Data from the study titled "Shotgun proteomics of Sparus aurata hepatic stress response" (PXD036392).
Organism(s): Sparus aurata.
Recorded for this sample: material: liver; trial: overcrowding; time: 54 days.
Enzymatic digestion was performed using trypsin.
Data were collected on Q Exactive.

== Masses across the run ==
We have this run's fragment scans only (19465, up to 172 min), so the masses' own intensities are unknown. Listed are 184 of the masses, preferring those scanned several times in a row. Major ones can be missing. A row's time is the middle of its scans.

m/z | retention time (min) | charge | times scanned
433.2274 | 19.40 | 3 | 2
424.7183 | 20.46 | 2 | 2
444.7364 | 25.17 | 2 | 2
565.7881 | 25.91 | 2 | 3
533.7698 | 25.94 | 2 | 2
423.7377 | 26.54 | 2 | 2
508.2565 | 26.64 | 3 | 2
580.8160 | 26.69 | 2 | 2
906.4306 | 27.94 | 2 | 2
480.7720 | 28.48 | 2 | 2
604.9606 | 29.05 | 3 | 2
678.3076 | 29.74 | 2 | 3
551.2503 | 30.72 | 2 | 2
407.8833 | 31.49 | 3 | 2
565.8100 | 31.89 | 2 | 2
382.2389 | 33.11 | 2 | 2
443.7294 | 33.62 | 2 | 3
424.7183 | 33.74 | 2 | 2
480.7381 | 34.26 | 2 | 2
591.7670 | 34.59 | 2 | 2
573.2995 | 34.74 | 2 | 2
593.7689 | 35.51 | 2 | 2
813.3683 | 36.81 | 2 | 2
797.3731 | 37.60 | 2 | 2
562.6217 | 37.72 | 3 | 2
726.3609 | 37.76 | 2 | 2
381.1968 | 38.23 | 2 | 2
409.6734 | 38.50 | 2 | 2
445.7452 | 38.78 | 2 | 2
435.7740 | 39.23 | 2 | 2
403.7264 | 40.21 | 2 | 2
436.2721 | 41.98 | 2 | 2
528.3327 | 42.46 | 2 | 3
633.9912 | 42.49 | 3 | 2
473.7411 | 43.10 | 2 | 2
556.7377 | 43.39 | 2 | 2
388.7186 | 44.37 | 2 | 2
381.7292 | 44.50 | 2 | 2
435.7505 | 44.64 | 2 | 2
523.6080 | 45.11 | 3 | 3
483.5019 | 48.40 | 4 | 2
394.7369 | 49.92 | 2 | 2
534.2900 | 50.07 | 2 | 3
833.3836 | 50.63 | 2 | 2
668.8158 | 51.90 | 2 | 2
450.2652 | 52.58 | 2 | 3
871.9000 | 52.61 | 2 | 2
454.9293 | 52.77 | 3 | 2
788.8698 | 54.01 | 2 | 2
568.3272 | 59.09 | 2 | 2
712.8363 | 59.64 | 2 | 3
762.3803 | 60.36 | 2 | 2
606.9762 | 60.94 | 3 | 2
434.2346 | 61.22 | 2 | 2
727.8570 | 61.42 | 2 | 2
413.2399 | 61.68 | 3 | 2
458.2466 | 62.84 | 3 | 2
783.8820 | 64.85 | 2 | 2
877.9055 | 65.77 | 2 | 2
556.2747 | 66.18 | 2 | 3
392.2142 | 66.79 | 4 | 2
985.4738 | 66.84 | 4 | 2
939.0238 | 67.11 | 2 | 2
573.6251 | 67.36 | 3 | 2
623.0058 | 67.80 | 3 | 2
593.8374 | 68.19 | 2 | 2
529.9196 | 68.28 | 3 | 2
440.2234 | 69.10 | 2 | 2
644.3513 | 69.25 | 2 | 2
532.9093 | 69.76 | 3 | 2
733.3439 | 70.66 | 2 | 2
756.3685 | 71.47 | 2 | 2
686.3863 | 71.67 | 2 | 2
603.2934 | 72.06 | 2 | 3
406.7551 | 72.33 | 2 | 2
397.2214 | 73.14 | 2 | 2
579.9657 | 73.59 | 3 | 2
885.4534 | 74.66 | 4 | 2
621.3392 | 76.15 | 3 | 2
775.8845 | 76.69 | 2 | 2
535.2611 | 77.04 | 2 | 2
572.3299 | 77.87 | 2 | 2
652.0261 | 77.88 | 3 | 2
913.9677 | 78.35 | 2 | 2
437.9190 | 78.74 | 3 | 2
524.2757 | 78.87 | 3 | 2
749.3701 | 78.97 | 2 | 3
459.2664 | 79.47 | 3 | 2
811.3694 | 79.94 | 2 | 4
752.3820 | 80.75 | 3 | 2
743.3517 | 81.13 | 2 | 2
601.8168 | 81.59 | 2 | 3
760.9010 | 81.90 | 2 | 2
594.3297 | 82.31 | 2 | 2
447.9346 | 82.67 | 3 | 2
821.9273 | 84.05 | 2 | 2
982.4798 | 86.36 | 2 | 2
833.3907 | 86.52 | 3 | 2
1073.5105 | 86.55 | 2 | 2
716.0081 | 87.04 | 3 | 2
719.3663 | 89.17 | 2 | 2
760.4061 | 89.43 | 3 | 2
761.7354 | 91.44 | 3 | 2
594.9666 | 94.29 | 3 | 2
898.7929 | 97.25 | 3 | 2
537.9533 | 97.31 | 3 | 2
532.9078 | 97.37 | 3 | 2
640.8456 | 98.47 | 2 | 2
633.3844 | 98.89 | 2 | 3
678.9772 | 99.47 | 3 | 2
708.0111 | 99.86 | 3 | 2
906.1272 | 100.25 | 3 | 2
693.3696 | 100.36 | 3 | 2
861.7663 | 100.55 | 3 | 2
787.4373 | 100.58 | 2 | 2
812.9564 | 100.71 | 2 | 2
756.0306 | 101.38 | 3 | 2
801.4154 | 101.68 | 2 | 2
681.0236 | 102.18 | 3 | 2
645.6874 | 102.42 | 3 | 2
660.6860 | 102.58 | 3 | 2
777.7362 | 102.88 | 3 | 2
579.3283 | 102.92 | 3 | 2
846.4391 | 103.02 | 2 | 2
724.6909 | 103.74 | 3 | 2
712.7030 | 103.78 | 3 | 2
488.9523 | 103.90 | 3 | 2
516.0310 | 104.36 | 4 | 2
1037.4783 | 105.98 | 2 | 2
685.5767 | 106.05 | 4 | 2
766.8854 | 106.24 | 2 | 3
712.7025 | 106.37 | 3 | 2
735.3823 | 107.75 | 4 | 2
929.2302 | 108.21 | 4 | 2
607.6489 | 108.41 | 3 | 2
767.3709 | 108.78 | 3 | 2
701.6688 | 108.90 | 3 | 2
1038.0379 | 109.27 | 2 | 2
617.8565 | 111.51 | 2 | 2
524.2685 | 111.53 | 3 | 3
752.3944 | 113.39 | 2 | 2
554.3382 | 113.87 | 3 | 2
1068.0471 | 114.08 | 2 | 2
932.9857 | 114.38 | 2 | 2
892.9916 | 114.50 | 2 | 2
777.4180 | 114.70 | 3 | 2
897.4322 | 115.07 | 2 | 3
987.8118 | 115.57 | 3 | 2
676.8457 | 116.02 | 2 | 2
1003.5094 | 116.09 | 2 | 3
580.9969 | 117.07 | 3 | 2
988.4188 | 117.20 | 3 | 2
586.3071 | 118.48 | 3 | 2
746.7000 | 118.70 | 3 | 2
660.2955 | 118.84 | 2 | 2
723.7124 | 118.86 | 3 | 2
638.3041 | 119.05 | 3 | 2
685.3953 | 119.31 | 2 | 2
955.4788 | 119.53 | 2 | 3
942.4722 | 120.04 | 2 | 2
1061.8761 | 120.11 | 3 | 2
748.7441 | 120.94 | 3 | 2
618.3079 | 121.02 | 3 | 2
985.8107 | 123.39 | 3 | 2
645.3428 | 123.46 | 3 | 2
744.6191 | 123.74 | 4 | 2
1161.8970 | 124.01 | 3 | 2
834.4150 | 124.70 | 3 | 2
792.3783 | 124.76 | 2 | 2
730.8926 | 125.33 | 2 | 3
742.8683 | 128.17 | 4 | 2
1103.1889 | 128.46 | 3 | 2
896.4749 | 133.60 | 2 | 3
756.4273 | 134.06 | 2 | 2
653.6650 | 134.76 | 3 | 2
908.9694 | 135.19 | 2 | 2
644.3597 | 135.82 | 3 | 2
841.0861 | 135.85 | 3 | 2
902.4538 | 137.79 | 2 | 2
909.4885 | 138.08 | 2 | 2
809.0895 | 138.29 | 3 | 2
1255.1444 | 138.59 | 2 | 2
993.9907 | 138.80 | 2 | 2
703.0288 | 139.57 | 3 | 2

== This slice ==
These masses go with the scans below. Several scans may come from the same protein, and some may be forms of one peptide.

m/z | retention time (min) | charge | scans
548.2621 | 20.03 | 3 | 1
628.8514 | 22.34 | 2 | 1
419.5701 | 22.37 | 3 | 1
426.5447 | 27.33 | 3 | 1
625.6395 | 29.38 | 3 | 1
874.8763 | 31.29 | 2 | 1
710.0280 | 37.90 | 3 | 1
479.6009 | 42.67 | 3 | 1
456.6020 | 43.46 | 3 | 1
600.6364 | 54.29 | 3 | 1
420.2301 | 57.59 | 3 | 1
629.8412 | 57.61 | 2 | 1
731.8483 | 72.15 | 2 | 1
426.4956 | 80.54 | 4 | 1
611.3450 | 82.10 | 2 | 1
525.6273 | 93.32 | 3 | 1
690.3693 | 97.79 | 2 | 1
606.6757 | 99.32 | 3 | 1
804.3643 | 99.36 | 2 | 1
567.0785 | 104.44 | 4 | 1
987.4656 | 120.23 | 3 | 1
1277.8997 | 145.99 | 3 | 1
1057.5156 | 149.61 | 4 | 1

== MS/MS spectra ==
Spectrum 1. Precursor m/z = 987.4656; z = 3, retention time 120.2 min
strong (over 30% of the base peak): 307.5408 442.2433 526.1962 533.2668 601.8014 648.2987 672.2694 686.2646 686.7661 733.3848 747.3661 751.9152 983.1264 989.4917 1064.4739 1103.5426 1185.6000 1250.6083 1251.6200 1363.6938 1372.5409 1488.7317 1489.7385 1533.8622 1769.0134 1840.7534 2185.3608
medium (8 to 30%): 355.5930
Best hit: ASEEAFSEHMDHIILFNNAASLGDVSR (90%)
Explained peaks:
686.7661 b(12)(2+) isotope
1103.5426 y(11)
989.4917 y(10)
686.2646 b(12)(2+)
533.2668 y(5)
1251.6200 y(12) isotope
1363.6938 y(13)
733.3848 y(7)
1250.6083 y(12)

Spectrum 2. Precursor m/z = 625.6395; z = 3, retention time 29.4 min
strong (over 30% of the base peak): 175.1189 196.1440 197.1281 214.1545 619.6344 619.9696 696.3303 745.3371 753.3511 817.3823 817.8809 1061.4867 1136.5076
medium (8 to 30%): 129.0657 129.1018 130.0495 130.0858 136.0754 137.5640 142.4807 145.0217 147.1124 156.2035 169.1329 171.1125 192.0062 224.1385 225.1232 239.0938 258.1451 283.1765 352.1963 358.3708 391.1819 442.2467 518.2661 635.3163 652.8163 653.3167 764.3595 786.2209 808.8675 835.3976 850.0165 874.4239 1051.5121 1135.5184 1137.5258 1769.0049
Best hit: QIQNSSRPEAETMVER (99%)
Explained peaks:
817.8809 y(14)(2+) isotope
753.3511 y(13)(2+)
817.3823 y(14)(2+)
619.9696 p-H2O(3+) isotope
175.1189 y(1)
1061.4867 y(9)
214.1545 a(2)
696.3303 y(12)(2+)
619.6344 p-H2O(3+)
808.8675 y(14)-NH3(2+)
224.1385 b(2)-H2O
835.3976 y(7)
764.3595 y(6)
352.1963 b(3)-H2O
635.3163 y(5)
652.8163 y(11)(2+)
225.1232 b(2)-NH3

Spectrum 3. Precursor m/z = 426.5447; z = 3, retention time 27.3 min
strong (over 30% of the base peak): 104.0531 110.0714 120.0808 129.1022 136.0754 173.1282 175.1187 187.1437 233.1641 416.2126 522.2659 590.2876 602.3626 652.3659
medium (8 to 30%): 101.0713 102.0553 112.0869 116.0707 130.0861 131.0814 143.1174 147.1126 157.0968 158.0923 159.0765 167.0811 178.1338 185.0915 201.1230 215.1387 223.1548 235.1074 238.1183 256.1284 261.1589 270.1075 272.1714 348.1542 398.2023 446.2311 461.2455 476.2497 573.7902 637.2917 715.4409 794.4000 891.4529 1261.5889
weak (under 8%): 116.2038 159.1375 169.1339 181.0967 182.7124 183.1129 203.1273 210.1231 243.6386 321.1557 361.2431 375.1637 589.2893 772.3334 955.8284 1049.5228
Best hit: MPSAPSYKPGDK (99%)
Explained peaks:
104.0531 Imm-M
129.1022 y(1)-H2O
416.2126 y(4)
136.0754 Imm-Y
147.1126 y(1)
446.2311 y(8)(2+)
891.4529 y(8)
238.1183 PSA-H2O internal
130.0861 y(1)-NH3
794.4000 y(7)
398.2023 y(4)-H2O
573.7902 y(11)(2+)
270.1075 PGD internal
256.1284 PSA internal
476.2497 PSYK internal
348.1542 PSY internal
1049.5228 y(10)

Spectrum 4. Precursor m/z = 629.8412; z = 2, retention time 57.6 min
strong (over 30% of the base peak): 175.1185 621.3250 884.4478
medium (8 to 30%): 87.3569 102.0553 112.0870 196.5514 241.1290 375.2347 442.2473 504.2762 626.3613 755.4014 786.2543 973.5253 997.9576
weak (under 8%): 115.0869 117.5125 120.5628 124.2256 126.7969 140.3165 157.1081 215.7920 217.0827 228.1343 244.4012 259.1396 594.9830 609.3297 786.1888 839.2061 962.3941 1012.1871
Best hit: RENLLEEVTR (99%)
Explained peaks:
621.3250 p-NH3(2+)
175.1185 y(1)
884.4478 b(7)
755.4014 b(6)
504.2762 y(4)
375.2347 y(3)
626.3613 b(5)
973.5253 y(8)
102.0553 Imm-E
112.0870 Imm-R-NH3
228.1343 NL internal
157.1081 y(1)-H2O
609.3297 b(5)-NH3
259.1396 y(2)-NH3

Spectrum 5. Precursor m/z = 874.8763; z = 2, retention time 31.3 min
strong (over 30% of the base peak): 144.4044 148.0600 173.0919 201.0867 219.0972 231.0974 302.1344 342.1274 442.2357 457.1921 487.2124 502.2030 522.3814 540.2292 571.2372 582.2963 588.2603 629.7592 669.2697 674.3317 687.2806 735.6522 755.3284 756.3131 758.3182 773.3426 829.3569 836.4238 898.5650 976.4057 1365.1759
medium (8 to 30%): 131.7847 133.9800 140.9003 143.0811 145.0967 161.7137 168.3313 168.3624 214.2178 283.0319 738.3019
Best hit: TAENATGQPTEETEAAE (90%)
Explained peaks:
219.0972 y(2)
148.0600 y(1)
773.3426 b(8)
302.1344 b(3)
457.1921 PTEE internal
756.3131 b(8)-NH3
588.2603 b(6)
231.0974 TE internal
173.0919 b(2)
487.2124 b(5)
755.3284 b(8)-H2O
201.0867 y(2)-H2O
976.4057 y(9)
687.2806 PTEETE internal
571.2372 b(6)-NH3
145.0967 a(2)
143.0811 AA internal

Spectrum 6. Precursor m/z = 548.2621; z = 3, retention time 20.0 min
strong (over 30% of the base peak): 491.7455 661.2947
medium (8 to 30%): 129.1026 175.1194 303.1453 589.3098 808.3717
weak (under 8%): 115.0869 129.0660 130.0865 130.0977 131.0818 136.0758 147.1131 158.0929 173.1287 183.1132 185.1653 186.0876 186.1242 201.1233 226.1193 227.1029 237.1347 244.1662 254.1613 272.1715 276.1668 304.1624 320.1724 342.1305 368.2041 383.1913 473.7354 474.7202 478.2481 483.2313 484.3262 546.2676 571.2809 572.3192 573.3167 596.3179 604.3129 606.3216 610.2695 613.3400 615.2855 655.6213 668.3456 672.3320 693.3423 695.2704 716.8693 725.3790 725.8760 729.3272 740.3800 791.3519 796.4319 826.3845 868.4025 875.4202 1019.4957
Best hit: YRPEDPRNPNNDR (99%)
Explained peaks:
491.7455 y(8)(2+)
661.2947 b(5)
175.1194 y(1)
303.1453 b(2)-NH3
483.2313 y(8)-NH3(2+)
320.1724 b(2)
729.3272 y(6)
342.1305 PED internal
615.2855 y(5)
546.2676 b(4)
254.1613 RP internal
136.0758 Imm-Y
158.0929 y(1)-NH3
368.2041 PRN internal
693.3423 PRNPNN internal
227.1029 PE internal
868.4025 y(7)-NH3

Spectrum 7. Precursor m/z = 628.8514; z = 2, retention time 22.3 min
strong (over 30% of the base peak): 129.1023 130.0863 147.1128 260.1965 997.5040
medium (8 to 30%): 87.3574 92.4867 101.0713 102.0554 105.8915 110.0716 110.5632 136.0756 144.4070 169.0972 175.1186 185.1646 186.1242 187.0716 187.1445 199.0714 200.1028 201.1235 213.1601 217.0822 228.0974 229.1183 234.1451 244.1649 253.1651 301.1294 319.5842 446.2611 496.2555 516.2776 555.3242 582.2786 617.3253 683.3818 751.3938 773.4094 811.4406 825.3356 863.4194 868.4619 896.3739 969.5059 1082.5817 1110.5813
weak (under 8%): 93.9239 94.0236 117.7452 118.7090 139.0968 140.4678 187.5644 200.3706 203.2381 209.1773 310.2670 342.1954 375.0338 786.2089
Best hit: LRDVAQQGELK (99%)
Explained peaks:
129.1023 y(1)-H2O
997.5040 b(9)
147.1128 y(1)
130.0863 y(1)-NH3
260.1965 y(2)
683.3818 b(6)
101.0713 Imm-Q
102.0554 Imm-E
555.3242 b(5)
868.4619 b(8)
811.4406 b(7)
253.1651 b(2)-NH3
969.5059 y(9)-H2O
1110.5813 b(10)
773.4094 y(7)
446.2611 y(4)
342.1954 b(6)(2+)

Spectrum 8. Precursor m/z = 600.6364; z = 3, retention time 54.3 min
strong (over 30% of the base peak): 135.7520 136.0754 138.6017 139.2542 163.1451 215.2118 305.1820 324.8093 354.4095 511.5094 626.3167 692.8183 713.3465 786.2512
Best hit: GTEQRPTGFLSYSATGK (60%)
Explained peaks:
136.0754 Imm-Y
713.3465 y(7)
626.3167 y(6)
305.1820 y(3)

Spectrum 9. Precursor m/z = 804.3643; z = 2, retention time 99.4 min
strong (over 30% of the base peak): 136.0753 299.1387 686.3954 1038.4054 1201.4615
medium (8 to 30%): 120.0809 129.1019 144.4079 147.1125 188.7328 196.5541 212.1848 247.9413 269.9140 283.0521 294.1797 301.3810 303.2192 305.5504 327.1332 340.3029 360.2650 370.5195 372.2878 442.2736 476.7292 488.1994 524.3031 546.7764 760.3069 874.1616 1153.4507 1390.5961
Best hit: (ac)-TSREDEYDYLFK (90%)
Explained peaks:
1038.4054 b(8)
136.0753 Imm-Y
1201.4615 b(9)
147.1125 y(1)
294.1797 y(2)
129.1019 y(1)-H2O
120.0809 Imm-F
760.3069 b(6)

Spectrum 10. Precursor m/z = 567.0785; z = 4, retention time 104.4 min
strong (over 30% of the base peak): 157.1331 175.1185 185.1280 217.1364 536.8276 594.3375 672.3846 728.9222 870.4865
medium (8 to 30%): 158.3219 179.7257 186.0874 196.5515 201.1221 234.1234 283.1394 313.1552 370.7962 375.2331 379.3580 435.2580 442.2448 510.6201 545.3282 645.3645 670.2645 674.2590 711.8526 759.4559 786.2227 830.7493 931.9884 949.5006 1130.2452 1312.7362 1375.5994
Best hit: IANVKPADLGVDLTSRLEVVR (90%)
Explained peaks:
870.4865 y(16)(2+)
536.8276 y(9)(2+)
175.1185 y(1)
157.1331 a(2)
594.3375 y(10)(2+)
672.3846 y(12)(2+)
728.9222 y(13)(2+)
185.1280 b(2)
645.3645 b(13)-NH3(2+)
186.0874 AN internal

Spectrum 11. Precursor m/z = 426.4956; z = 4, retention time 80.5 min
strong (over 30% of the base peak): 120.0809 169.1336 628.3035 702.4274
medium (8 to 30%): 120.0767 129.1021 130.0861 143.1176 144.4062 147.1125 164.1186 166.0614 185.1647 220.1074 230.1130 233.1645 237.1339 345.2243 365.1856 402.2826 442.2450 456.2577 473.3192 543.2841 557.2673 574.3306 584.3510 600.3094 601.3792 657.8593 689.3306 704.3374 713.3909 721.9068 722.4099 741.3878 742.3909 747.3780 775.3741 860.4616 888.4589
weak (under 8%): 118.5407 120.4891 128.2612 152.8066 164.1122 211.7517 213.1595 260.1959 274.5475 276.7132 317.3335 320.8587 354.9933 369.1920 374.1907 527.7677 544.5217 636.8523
Best hit: IFGIDRDAITQAVRK (99%)
Explained peaks:
120.0809 Imm-F
702.4274 y(6)
601.3792 y(5)
473.3192 y(4)
233.1645 a(2)
129.1021 y(1)-H2O
713.3909 y(13)-NH3(2+)
147.1125 y(1)
888.4589 b(8)
584.3510 y(5)-NH3
130.0861 y(1)-NH3
402.2826 y(3)
860.4616 a(8)
543.2841 b(10)-NH3(2+)
721.9068 y(13)(2+)
456.2577 RDAI internal
636.8523 y(11)(2+)

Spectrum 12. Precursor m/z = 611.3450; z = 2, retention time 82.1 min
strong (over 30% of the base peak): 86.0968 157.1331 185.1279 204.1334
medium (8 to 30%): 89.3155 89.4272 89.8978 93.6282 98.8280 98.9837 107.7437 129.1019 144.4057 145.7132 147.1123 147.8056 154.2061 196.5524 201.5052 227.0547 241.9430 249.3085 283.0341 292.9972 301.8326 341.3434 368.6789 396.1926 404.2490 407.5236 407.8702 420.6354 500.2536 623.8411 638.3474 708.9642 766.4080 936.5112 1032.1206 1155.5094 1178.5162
Best hit: AITGLQSFTVGK (99%)
Explained peaks:
157.1331 a(2)
86.0968 Imm-L/I
185.1279 b(2)
204.1334 y(2)
129.1019 y(1)-H2O
766.4080 y(7)
404.2490 y(4)
936.5112 y(9)
147.1123 y(1)
638.3474 y(6)

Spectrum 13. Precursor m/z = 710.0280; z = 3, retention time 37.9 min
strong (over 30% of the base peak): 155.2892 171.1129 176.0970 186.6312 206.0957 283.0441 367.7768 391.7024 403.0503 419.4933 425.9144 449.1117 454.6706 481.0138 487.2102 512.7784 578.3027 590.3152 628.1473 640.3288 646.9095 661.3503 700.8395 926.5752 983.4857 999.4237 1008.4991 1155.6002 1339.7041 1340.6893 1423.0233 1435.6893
Best hit: LGSPEPAHPSPGSGPVAGESVAK (60%)
Explained peaks:
1155.6002 y(13)
578.3027 y(13)(2+)
590.3152 y(6)
661.3503 y(7)
171.1129 b(2)

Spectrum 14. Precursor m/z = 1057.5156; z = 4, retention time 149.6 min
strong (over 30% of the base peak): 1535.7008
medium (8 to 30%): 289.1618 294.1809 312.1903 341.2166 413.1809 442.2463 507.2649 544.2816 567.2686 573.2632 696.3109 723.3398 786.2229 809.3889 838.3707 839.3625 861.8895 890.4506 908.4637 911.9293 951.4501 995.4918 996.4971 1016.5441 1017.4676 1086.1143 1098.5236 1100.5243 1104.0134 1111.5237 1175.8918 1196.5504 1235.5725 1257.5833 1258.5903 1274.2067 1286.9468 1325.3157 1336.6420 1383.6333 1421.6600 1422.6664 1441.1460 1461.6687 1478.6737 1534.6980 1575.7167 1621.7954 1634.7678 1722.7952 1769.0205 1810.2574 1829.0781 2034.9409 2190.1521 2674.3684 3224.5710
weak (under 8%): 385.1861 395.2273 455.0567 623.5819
Best hit: GTPITTMLATVLFDKDEWATPDVFNPEHFLDSEGQFR at M+2 (90%)
Explained peaks:
1461.6687 y(12)
723.3398 y(6)
951.4501 y(8)
1017.4676 y(17)(2+)
1235.5725 y(10)
1098.5236 y(9)
838.3707 y(7)
1722.7952 y(14)
294.1809 TPI-H2O internal
312.1903 TPI internal
1196.5504 y(20)(2+)
507.2649 y(4)
861.8895 y(14)(2+)
1575.7167 y(13)
573.2632 PDVFN internal
544.2816 PITTM internal
908.4637 b(17)-H2O(2+)

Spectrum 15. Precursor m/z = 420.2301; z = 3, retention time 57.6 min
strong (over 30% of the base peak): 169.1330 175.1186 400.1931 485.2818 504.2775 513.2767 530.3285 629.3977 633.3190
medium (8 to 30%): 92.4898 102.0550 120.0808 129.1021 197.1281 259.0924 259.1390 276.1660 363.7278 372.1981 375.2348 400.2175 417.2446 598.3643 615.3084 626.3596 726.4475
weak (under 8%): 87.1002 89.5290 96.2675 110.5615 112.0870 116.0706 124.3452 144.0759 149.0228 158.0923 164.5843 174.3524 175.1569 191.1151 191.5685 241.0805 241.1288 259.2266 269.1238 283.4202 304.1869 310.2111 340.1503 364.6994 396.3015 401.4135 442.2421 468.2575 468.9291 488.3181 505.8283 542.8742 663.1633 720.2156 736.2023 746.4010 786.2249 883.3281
The same neutral mass as scan 4, in a different charge state and at about the same time. Recurring here: that scan's b(5), y(1), y(3) and y(4).
Best hit: RENLLEEVTR (99%)
Explained peaks:
485.2818 a(4)
513.2767 b(4)
633.3190 y(5)
400.1931 b(3)
175.1186 y(1)
504.2775 y(4)
102.0550 Imm-E
375.2348 y(3)
615.3084 y(5)-H2O
259.1390 y(2)-NH3
626.3596 b(5)
276.1660 y(2)
598.3643 a(5)
259.0924 EE internal
372.1981 a(3)
746.4010 y(6)
112.0870 Imm-R-NH3
269.1238 b(2)-NH3
241.0805 EE-H2O internal
158.0923 y(1)-NH3
364.6994 y(6)-H2O(2+)

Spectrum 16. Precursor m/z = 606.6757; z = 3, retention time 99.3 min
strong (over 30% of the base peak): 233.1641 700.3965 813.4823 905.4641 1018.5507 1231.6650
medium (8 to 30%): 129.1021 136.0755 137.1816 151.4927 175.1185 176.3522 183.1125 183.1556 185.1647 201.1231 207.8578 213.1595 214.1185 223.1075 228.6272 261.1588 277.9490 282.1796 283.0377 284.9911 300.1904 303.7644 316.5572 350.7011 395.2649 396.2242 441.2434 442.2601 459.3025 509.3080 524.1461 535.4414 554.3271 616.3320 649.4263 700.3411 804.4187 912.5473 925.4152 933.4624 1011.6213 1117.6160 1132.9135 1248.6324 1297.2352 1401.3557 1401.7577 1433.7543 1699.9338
Best hit: LFVGGLNVLTTEDGVRK (99%)
Explained peaks:
233.1641 a(2)
1018.5507 y(9)
905.4641 y(8)
1231.6650 y(11)
261.1588 b(2)
459.3025 y(4)
1117.6160 y(10)
214.1185 VGG internal
804.4187 y(7)
616.3320 y(11)(2+)
129.1021 y(1)-H2O
1401.7577 y(13)

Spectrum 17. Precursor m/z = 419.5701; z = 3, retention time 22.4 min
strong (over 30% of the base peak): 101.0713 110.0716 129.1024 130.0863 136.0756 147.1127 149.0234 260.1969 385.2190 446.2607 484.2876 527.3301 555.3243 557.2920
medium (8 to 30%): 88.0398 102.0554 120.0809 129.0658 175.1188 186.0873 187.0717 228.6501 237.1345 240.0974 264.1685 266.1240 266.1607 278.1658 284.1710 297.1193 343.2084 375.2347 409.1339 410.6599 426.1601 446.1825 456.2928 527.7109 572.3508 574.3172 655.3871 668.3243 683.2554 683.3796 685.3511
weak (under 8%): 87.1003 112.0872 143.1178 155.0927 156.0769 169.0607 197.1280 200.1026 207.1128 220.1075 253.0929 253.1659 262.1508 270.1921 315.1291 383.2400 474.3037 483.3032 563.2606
Same neutral mass as scan 7, at another charge and at about the same time. Shared peaks include that scan's b(5), b(6), y(1), y(2) and y(4).
Best hit: LRDVAQQGELK (99%)
Explained peaks:
484.2876 b(4)
555.3243 b(5)
385.2190 b(3)
101.0713 Imm-Q
129.1024 y(1)-H2O
147.1127 y(1)
260.1969 y(2)
130.0863 y(1)-NH3
446.2607 y(4)
557.2920 y(5)-NH3
527.3301 a(5)
685.3511 y(6)-NH3
456.2928 a(4)
574.3172 y(5)
683.3796 b(6)
297.1193 QGE-H2O internal
102.0554 Imm-E
88.0398 Imm-D
655.3871 a(6)
278.1658 b(5)(2+)
315.1291 QGE internal
253.1659 b(2)-NH3
270.1921 b(2)
112.0872 Imm-R-NH3

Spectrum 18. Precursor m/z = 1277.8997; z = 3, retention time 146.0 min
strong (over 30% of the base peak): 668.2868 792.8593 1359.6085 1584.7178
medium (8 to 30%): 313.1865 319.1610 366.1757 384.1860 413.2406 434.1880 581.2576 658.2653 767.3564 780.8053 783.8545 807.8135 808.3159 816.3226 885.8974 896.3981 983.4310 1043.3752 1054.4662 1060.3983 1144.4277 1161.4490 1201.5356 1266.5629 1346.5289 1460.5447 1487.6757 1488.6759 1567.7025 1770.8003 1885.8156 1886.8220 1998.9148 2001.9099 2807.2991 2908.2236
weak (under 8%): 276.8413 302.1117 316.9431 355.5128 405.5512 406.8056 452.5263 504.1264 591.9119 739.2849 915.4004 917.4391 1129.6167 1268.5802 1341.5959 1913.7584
Best hit: QAIDDDC(cam)NQTGQMTAALLDWPQGTFASEVSFDGDK (99%)
Explained peaks:
1584.7178 y(15)
792.8593 y(15)(2+)
668.2868 y(6)
1359.6085 y(13)
319.1610 y(3)
983.4310 y(9)
1201.5356 y(11)
1886.8220 y(17) isotope
434.1880 y(4)
1054.4662 y(10)
1567.7025 y(15)-NH3
1043.3752 b(9)-NH3
1998.9148 y(18)
313.1865 b(3)
1885.8156 y(17)
1770.8003 y(16)
885.8974 y(16)(2+)
896.3981 y(8)
1161.4490 b(10)
658.2653 b(6)
1060.3983 b(9)
384.1860 y(7)(2+)
1144.4277 b(10)-NH3
1488.6759 y(14) isotope
767.3564 y(7)
1346.5289 b(12)
1460.5447 b(13)-NH3
783.8545 y(15)-H2O(2+)
1487.6757 y(14)
581.2576 y(5)
413.2406 ALLD internal
1341.5959 y(13)-H2O
302.1117 DW internal

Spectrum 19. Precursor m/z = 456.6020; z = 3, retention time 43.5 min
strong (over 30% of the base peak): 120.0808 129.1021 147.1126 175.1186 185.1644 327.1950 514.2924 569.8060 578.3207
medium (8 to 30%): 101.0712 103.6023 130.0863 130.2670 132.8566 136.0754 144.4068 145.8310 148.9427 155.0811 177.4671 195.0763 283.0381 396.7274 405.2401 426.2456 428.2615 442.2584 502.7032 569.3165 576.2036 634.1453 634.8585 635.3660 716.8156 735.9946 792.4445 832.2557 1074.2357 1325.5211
Best hit: VLQAFPQRPGVR (99%)
Explained peaks:
120.0808 Imm-F
578.3207 y(10)(2+)
514.2924 y(9)(2+)
185.1644 a(2)
175.1186 y(1)
569.8060 y(10)-NH3(2+)
396.7274 y(7)-NH3(2+)
101.0712 Imm-Q
792.4445 y(7)-NH3
405.2401 y(7)(2+)
635.3660 y(11)(2+) isotope
428.2615 y(4)
634.8585 y(11)(2+)
155.0811 PG internal

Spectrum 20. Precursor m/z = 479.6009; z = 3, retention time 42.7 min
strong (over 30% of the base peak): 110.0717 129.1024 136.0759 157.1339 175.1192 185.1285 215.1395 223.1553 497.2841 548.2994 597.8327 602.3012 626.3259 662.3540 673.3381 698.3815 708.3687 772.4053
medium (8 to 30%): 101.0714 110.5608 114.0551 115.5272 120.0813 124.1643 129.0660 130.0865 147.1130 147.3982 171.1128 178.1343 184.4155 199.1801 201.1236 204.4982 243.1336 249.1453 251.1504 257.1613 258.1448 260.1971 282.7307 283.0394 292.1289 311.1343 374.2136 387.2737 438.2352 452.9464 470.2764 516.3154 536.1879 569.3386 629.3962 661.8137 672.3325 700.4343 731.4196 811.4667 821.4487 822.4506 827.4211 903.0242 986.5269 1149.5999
Best hit: LEVVRVDEPPQR (99%)
Explained peaks:
597.8327 y(10)(2+)
175.1192 y(1)
497.2841 y(4)
662.3540 y(11)(2+)
215.1395 a(2)
548.2994 y(9)(2+)
626.3259 y(5)
243.1336 b(2)
101.0714 Imm-Q
249.1453 y(4)(2+)
811.4667 b(7)

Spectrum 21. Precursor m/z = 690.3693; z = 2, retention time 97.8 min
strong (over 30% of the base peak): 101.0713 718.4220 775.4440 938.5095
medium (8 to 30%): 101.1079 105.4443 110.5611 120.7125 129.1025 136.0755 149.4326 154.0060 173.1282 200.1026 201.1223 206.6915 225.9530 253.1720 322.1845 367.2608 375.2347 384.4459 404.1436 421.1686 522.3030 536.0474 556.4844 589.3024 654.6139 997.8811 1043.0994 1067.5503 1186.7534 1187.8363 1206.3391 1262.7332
Best hit: LAQEYGPVFSLR (99%)
Explained peaks:
775.4440 y(7)
101.0713 Imm-Q
938.5095 y(8)
718.4220 y(6)
589.3024 y(10)-H2O(2+)
136.0755 Imm-Y
200.1026 AQ internal
1067.5503 y(9)
375.2347 y(3)
173.1282 SL-CO internal
522.3030 y(4)
201.1223 SL internal
421.1686 QEY internal

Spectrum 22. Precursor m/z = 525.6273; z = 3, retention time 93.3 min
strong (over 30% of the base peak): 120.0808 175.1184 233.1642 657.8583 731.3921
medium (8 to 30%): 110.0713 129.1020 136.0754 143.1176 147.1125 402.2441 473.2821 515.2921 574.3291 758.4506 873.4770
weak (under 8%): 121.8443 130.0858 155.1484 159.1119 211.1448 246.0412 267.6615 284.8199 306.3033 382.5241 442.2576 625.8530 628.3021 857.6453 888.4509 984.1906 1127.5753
Compared with scan 11, this peptide measures about 128.09 Da lighter. Shared peaks include that scan's b(8). Shifted by that mass, divided by the ion's charge: scan 11's y(5) to 473.2821 (y(4) here), y(6) to 574.3291 (y(5) here), y(13)(2+) to 657.8583 (y(12)(2+) here).
Best hit: IFGIDRDAITQAVR (99%)
Explained peaks:
657.8583 y(12)(2+)
120.0808 Imm-F
731.3921 y(13)(2+)
233.1642 a(2)
175.1184 y(1)
574.3291 y(5)
758.4506 y(7)
515.2921 y(9)(2+)
873.4770 y(8)
473.2821 y(4)
1127.5753 y(10)-NH3
888.4509 b(8)

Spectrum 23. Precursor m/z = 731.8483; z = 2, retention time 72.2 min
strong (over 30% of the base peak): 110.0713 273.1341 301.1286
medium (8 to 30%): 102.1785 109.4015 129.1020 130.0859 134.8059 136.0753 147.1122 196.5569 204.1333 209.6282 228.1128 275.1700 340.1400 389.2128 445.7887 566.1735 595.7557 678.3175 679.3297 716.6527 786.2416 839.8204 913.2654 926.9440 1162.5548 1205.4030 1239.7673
Best hit: HYGAGWLSMANAGK (90%)
Explained peaks:
110.0713 Imm-H
301.1286 b(2)
273.1341 a(2)
204.1333 y(2)
678.3175 y(7)
130.0859 y(1)-NH3
129.1020 y(1)-H2O
275.1700 y(3)
147.1122 y(1)
1162.5548 y(12)
340.1400 b(3)-H2O
389.2128 y(4)
136.0753 Imm-Y

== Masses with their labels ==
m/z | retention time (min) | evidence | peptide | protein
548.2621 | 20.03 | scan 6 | YRPEDPRNPNNDR | TKT
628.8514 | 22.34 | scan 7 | LRDVAQQGELK | GOLGA4
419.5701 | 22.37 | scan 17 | LRDVAQQGELK | GOLGA4
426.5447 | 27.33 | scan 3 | MPSAPSYKPGDK | TKT
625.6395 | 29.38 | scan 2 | QIQNSSRPEAETMVER | GOLGA4
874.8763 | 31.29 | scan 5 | TAENATGQPTEETEAAE | PA2G4
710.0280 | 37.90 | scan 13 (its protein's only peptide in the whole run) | LGSPEPAHPSPGSGPVAGESVAK (uncertain) | slc47a1, if the peptide is right (rests on one peptide)
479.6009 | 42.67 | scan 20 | LEVVRVDEPPQR | ETFB
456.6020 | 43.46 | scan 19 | VLQAFPQRPGVR | SPR
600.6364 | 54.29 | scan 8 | GTEQRPTGFLSYSATGK (uncertain) | Transferrin receptor protein 1 (A0A671UQF5), if the peptide is right
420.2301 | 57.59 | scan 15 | RENLLEEVTR | ABAT
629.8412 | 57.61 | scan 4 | RENLLEEVTR | ABAT
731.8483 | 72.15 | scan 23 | HYGAGWLSMANAGK | PPIB
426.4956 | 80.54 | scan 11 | IFGIDRDAITQAVRK | TKT
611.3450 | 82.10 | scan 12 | AITGLQSFTVGK | GCDH
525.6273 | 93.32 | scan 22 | IFGIDRDAITQAVR | TKT
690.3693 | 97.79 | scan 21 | LAQEYGPVFSLR | Cytochrome P450, family 2, subfamily AD, polypeptide 3 (A0A671VXF0)
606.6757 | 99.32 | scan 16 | LFVGGLNVLTTEDGVRK | RRM domain-containing protein (A0A671Y6Y4)
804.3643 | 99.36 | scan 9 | (ac)-TSREDEYDYLFK | a variant or close relative of small monomeric GTPase (A0A671TUN8)
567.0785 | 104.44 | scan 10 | IANVKPADLGVDLTSRLEVVR | ETFB
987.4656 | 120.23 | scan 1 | ASEEAFSEHMDHIILFNNAASLGDVSR | SPR
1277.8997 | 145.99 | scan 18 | QAIDDDC(cam)NQTGQMTAALLDWPQGTFASEVSFDGDK | ETFB
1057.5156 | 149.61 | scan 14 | GTPITTMLATVLFDKDEWATPDVFNPEHFLDSEGQFR at M+2 | Cytochrome P450, family 2, subfamily AD, polypeptide 3 (A0A671VXF0)

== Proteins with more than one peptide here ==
- Scans 1 and 19: 2 peptides of Sepiapterin reductase (SPR, A0A671YBV4). These scans cover residues 91-117 and 146-157 of its 269 residues.
- Scans 2, 7 and 17: 2 peptides of Golgin A4 (GOLGA4, A0A671YR02). These scans cover residues 1657-1667 and 1717-1732 of its 2044 residues.
- Scans 3, 6, 11 and 22: 4 peptides of Transketolase (TKT, A0A671VZ43). These scans cover residues 58-70, 304-315 and 605-619 of its 628 residues.
- Scans 10, 18 and 20: 3 peptides of Electron transfer flavoprotein subunit beta (ETFB, A0A671Y1S7). These scans cover residues 124-158 and 205-232 of its 254 residues.
- Scans 14 and 21: 2 peptides of Cytochrome P450, family 2, subfamily AD, polypeptide 3 (LOC115592005, A0A671VXF0). These scans cover residues 62-73 and 389-425 of its 493 residues.